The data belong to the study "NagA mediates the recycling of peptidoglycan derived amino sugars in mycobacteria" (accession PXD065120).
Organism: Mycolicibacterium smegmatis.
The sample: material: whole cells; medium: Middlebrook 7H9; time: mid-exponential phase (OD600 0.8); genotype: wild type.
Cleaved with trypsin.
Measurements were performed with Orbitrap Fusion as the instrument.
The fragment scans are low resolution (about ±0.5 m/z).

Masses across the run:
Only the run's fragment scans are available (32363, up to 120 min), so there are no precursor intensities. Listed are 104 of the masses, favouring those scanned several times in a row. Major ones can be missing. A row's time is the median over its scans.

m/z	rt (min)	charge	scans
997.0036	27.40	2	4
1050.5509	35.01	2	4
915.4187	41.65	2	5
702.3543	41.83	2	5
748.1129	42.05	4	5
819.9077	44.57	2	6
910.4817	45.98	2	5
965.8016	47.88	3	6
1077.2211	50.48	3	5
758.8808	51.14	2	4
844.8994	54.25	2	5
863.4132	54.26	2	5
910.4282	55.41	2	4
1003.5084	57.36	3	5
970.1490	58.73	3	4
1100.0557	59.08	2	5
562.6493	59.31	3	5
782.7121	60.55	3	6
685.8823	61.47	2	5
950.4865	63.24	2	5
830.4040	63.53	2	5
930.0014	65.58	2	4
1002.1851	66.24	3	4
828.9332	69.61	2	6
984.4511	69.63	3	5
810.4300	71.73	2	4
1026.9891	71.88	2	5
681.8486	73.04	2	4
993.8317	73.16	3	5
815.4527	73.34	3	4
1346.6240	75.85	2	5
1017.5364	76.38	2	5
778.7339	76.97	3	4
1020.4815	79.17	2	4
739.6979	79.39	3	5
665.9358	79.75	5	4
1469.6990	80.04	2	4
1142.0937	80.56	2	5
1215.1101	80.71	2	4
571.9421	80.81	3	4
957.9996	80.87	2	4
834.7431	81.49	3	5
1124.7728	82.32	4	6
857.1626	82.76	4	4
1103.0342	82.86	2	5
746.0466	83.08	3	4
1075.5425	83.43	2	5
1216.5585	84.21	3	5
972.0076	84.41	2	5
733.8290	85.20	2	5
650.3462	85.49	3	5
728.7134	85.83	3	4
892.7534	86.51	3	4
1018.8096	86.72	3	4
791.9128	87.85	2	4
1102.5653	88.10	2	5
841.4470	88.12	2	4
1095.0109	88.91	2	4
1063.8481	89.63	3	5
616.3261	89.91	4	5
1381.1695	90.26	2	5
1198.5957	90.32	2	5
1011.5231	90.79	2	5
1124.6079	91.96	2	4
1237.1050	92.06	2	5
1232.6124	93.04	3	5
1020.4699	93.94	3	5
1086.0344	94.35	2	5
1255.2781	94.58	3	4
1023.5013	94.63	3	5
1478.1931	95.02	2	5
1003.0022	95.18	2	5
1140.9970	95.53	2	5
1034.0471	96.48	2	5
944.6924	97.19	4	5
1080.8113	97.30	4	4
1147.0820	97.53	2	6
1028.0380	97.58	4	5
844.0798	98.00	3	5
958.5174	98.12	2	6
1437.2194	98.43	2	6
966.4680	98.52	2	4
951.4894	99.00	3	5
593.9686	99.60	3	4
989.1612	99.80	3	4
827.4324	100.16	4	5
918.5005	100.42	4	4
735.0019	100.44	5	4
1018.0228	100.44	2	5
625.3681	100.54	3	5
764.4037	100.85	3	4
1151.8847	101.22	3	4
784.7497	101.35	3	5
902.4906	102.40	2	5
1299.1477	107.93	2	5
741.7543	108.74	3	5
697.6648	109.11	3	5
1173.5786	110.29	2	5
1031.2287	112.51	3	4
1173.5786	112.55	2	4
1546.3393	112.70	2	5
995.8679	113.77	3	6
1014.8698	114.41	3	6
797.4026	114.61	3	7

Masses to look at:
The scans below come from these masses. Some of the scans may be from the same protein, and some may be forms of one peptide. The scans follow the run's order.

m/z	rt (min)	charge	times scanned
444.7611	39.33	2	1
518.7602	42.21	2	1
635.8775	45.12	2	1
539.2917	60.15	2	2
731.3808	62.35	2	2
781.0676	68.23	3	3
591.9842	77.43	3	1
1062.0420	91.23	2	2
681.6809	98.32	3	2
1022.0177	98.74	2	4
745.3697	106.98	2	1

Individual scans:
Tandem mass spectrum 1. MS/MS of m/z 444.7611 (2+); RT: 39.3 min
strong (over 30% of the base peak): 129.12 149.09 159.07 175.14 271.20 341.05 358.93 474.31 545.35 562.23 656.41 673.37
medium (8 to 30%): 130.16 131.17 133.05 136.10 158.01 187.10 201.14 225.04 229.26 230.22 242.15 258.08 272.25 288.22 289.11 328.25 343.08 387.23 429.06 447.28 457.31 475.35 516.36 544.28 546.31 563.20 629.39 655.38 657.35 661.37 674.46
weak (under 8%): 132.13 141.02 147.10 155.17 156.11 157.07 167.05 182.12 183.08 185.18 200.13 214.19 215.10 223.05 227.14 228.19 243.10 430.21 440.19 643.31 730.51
First choice: GTTLEVLR
Probability correct: 90%
Matched peaks:
mz,ion
141.02,b2-H2O
159.07,b2
175.14,y1
242.15,b3-H2O
288.22,y2
387.23,y3
516.36,y4
629.39,y5
730.51,y6

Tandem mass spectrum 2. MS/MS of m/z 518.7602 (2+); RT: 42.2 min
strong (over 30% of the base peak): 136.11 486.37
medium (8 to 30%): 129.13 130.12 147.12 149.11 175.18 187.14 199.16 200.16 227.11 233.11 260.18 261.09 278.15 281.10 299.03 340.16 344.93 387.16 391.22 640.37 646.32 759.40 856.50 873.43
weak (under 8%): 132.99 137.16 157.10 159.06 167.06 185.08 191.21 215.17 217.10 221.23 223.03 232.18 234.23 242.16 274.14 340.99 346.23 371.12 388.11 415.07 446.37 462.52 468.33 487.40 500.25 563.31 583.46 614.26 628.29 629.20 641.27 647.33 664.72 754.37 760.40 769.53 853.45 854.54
First choice: YNLC(cam)PEIK
Probability correct: 99%
Matched peaks:
mz,ion
129.13,y1-H2O
130.12,y1-NH3
147.12,y1
242.16,y2-H2O
260.18,y2
278.15,b2
391.22,b3
468.33,y4-H2O
486.37,y4
487.40,y4 13C
628.29,y5-H2O
646.32,y5
647.33,y5 13C
759.40,y6
856.50,y7-NH3
873.43,y7

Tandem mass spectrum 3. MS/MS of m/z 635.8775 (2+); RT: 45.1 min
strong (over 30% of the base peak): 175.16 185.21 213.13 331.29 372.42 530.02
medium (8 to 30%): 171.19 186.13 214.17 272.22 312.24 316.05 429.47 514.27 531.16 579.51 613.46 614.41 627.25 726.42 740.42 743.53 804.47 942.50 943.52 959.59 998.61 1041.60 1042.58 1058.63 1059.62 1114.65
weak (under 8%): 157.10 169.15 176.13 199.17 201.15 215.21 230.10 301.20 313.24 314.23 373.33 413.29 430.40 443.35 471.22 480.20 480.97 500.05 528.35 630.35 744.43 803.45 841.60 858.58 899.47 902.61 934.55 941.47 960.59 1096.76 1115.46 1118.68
First choice: IVVTDLVAERR
Probability correct: 99%
Matched peaks:
mz,ion
157.10,y1-H2O
175.16,y1
185.21,a2
213.13,b2
312.24,b3
331.29,y2
372.42,y6^2+
413.29,b4
480.20,y8^2+
514.27,y4-NH3
528.35,b5
530.02,y9^2+
579.51,y10^2+
630.35,y5
726.42,y6-NH3
740.42,b7
743.53,y6
744.43,y6 13C
858.58,y7
941.47,y8-H2O
942.50,y8-NH3
943.52,y8-NH3 13C
959.59,y8
960.59,y8 13C
1041.60,y9-NH3
1042.58,y9-NH3 13C
1058.63,y9
1096.76,b10

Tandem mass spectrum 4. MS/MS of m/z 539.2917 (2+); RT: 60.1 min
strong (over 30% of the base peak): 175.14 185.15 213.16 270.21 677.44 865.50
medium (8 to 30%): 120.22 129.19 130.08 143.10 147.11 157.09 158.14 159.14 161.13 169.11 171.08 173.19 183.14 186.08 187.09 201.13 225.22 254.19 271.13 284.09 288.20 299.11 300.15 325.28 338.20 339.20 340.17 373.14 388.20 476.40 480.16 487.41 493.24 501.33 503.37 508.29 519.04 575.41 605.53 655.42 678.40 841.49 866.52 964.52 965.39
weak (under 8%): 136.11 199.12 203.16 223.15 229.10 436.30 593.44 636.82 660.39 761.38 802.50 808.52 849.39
First choice: LVGMPLEYR
Probability correct: 99%
Matched peaks:
mz,ion
136.11,Imm-Y
157.09,y1-H2O
175.14,y1
185.15,a2
213.16,b2
270.21,b3
338.20,y2
593.44,b6-H2O
660.39,y5-NH3
677.44,y5
678.40,y5 13C
808.52,y6
865.50,y7
866.52,y7 13C
964.52,y8
965.39,y8 13C

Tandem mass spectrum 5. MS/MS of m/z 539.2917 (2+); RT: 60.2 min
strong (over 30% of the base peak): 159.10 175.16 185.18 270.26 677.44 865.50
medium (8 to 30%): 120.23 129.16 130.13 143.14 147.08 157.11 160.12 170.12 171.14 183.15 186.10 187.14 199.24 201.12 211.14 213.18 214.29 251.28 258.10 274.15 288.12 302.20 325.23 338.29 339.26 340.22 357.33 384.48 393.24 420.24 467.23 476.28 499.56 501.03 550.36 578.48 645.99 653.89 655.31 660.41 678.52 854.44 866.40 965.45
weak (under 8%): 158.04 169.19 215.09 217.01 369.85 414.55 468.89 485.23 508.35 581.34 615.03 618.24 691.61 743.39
The same precursor as scan 4 and at about the same time. Recurring here: that scan's b2, b3, y1, y2, y5 and y7.
First choice: LVGMPLEYR
Probability correct: 99%
Matched peaks:
mz,ion
157.11,y1-H2O
175.16,y1
185.18,a2
213.18,b2
270.26,b3
338.29,y2
467.23,y3
660.41,y5-NH3
677.44,y5
678.52,y5 13C
865.50,y7
866.40,y7 13C

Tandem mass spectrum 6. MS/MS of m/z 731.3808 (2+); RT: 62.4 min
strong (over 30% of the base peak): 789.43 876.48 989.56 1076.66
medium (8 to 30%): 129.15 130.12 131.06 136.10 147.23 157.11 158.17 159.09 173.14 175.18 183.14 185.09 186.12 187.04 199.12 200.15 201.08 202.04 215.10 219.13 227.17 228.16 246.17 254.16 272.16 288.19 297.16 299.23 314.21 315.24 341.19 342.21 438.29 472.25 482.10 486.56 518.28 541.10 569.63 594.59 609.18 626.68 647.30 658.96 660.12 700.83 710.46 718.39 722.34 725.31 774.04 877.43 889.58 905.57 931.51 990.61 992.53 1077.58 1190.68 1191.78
First choice: SALNSLSAAETELR
Probability correct: 99%
Matched peaks:
mz,ion
131.06,a2
157.11,y1-H2O
159.09,b2
175.18,y1
254.16,b3-H2O
272.16,b3
288.19,y2
518.28,y4
647.30,y5
718.39,y6
722.34,p-H2O^2+
789.43,y7
876.48,y8
877.43,y8 13C
989.56,y9
990.61,y9 13C
1076.66,y10
1077.58,y10 13C
1190.68,y11
1191.78,y11 13C

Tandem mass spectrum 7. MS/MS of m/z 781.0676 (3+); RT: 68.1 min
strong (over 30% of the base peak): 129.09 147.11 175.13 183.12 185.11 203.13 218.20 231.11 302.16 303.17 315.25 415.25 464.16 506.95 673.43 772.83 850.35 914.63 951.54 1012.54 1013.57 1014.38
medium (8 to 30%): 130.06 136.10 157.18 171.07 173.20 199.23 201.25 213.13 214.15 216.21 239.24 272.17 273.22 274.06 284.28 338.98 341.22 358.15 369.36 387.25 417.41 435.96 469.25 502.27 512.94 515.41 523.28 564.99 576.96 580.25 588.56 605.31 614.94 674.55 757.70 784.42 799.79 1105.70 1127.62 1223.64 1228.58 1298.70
First choice: TEALVTNVSEGIDPLEGTPDKR
Probability correct: 99%
Matched peaks:
mz,ion
157.18,y1-H2O
175.13,y1
203.13,a2
213.13,b2-H2O
231.11,b2
302.16,b3
387.25,a4
415.25,b4
506.95,y9^2+
515.41,y4
673.43,y6
757.70,y14^2+
784.42,y7-H2O
914.63,y17^2+
1012.54,y9
1013.57,y9 13C
1127.62,y10
1223.64,y11-NH3

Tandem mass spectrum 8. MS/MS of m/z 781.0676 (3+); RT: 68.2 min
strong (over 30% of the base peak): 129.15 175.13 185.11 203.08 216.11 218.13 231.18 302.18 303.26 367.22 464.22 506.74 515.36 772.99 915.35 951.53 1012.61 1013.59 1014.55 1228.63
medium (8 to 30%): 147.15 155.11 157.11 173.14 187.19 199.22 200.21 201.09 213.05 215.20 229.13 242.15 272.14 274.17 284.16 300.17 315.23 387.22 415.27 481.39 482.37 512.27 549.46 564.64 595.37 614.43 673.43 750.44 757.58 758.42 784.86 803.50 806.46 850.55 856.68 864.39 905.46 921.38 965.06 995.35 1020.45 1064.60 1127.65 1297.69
Same precursor as scan 7 and at about the same time. Recurring here: scan 7's b4, y1, y4, y6, y9, y9^2+, y10 and y14^2+.
First choice: TEALVTNVSEGIDPLEGTPDKR
Probability correct: 99%
Matched peaks:
mz,ion
157.11,y1-H2O
175.13,y1
203.08,a2
213.05,b2-H2O
231.18,b2
274.17,a3
284.16,b3-H2O
302.18,b3
303.26,y2
387.22,a4
415.27,b4
506.74,y9^2+
515.36,y4
673.43,y6
757.58,y14^2+
864.39,y16^2+
915.35,y8 or b9
1012.61,y9
1013.59,y9 13C
1020.45,y19^2+ or b20^2+
1127.65,y10
1297.69,y12

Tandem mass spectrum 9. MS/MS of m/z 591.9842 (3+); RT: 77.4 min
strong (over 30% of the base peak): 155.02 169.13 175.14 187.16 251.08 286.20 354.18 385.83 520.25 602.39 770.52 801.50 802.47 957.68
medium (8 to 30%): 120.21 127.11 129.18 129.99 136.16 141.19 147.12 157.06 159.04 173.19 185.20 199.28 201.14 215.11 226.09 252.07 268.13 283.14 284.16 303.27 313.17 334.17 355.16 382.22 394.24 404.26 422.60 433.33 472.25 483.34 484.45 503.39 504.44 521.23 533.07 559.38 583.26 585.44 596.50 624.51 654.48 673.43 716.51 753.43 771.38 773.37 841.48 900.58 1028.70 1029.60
First choice: VDAFVDASGAAPAVVSGIK
Probability correct: 99%
Matched peaks:
mz,ion
120.21,Imm-F
147.12,y1
187.16,a2
215.11,b2
268.13,b3-H2O
286.20,b3
385.83,y8^2+
404.26,y4
433.33,b4
503.39,y5
602.39,y6
673.43,y7
753.43,y8-NH3
770.52,y8
771.38,y8 13C
841.48,y9

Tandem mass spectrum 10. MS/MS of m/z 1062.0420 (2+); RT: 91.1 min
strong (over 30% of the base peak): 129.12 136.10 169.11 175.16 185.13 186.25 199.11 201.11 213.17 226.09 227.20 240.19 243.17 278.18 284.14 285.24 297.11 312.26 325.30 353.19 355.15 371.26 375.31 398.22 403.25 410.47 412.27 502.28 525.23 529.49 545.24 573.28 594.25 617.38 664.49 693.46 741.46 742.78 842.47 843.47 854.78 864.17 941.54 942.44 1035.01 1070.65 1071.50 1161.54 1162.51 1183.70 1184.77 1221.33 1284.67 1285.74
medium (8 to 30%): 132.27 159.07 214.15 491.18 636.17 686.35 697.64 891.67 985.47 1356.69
First choice: LVANPGESATIEVTFGGFSAR
Probability correct: 99%
Matched peaks:
mz,ion
175.16,y1
185.13,a2
213.17,b2
284.14,b3
398.22,b4
594.25,y6
741.46,y7
842.47,y8
843.47,y8 13C
941.54,y9
942.44,y9 13C
1070.65,y10
1071.50,y10 13C
1183.70,y11
1184.77,y11 13C
1284.67,y12
1285.74,y12 13C

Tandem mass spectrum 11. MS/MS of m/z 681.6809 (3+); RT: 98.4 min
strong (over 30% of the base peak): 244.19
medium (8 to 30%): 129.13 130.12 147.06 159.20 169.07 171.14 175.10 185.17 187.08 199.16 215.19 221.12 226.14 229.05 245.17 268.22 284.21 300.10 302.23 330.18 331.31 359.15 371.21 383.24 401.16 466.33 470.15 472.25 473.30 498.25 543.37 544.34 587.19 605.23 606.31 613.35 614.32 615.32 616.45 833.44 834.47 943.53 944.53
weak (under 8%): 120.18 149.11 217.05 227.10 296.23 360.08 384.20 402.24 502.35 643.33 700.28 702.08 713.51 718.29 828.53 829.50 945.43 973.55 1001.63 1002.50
First choice: FGATEVLDPAVDDVAALDPK
Probability correct: 99%
Matched peaks:
mz,ion
129.13,y1-H2O
147.06,y1
187.08,b2-H2O
226.14,y2-H2O
244.19,y2
359.15,y3
472.25,y4
543.37,y5
587.19,b6-H2O
605.23,b6
606.31,y12^2+
614.32,y6
700.28,b7-H2O
713.51,y7
718.29,b7
828.53,y8
833.44,b8
943.53,y9
944.53,y9 13C
1001.63,b10

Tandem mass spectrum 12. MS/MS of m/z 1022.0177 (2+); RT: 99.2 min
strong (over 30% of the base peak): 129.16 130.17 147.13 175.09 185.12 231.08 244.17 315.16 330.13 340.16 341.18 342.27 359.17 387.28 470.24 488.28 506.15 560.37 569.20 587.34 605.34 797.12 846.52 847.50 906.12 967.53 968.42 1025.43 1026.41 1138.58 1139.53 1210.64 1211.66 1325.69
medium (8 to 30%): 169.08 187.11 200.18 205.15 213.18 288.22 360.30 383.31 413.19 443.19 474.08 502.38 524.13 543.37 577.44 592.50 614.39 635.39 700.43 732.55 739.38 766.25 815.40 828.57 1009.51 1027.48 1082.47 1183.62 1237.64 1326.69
The same neutral mass as scan 11, at another charge. The peaks in common include scan 11's b6, y1, y2, y3, y5, y6 and y8.
First choice: FGATEVLDPAVDDVAALDPK
Probability correct: 99%
Matched peaks:
mz,ion
129.16,y1-H2O
147.13,y1
187.11,b2-H2O
205.15,b2
244.17,y2
359.17,y3
488.28,b5-H2O
506.15,b5
543.37,y5
587.34,b6-H2O
605.34,b6
614.39,y6
700.43,b7-H2O
815.40,b8-H2O
828.57,y8
1082.47,b11-H2O
1210.64,y12
1211.66,y12 13C
1325.69,y13
1326.69,y13 13C

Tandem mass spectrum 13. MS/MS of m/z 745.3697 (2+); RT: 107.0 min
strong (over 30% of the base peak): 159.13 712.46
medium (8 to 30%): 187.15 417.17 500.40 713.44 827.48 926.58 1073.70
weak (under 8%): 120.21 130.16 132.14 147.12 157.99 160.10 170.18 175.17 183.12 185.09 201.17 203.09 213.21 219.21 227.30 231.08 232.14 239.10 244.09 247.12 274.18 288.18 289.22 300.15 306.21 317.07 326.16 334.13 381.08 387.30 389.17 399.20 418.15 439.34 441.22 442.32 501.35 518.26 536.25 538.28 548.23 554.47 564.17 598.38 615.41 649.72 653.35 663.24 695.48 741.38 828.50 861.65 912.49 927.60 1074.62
First choice: DDWFVDPDILVR
Probability correct: 99%
Matched peaks:
mz,ion
120.21,Imm-F
159.13,Imm-W
175.17,y1
203.09,a2
213.21,b2-H2O
231.08,b2
274.18,y2
387.30,y3
389.17,a3
399.20,b3-H2O
417.17,b3
418.15,b3 13C
500.40,y4
501.35,y4 13C
536.25,a4
564.17,b4
598.38,y5-NH3
615.41,y5
695.48,y6-NH3
712.46,y6
713.44,y6 13C
827.48,y7
828.50,y7 13C
926.58,y8
927.60,y8 13C
1073.70,y9
1074.62,y9 13C

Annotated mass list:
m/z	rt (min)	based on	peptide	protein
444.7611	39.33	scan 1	GTTLEVLR	Urea amidolyase related protein (I7F5N2)
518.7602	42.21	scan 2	YNLC(cam)PEIK	Alcohol dehydrogenase GroES-like protein (I7GBQ6)
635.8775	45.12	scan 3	IVVTDLVAERR	Alcohol dehydrogenase GroES-like protein (I7GBQ6)
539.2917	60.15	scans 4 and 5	LVGMPLEYR	Urea amidolyase related protein (I7F5N2)
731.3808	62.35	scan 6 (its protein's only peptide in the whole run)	SALNSLSAAETELR	tRNA adenosine deaminase (I7GFN1) (rests on one peptide)
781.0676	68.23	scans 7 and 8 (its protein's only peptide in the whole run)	TEALVTNVSEGIDPLEGTPDKR	ATP/GTP-binding protein (A0QSX9) (rests on one peptide)
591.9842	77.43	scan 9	VDAFVDASGAAPAVVSGIK	Alcohol dehydrogenase GroES-like protein (I7GBQ6)
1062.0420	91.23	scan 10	LVANPGESATIEVTFGGFSAR	Urea amidolyase related protein (I7F5N2)
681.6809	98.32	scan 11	FGATEVLDPAVDDVAALDPK	Alcohol dehydrogenase GroES-like protein (I7GBQ6)
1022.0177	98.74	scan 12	FGATEVLDPAVDDVAALDPK	Alcohol dehydrogenase GroES-like protein (I7GBQ6)
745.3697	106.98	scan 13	DDWFVDPDILVR	Urea amidolyase related protein (I7F5N2)

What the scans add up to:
- Scans 1, 4, 5, 10 and 13: 4 peptides of Urea amidolyase related protein (MSMEI_0424, I7F5N2). These scans cover residues 2-9, 46-66, 186-197 and 213-221 of its 294 residues.
- Scans 2, 3, 9, 11 and 12: 4 peptides of Alcohol dehydrogenase GroES-like protein (MSMEI_3521, I7GBQ6). These scans cover residues 137-144, 226-236 and 242-280 of its 369 residues.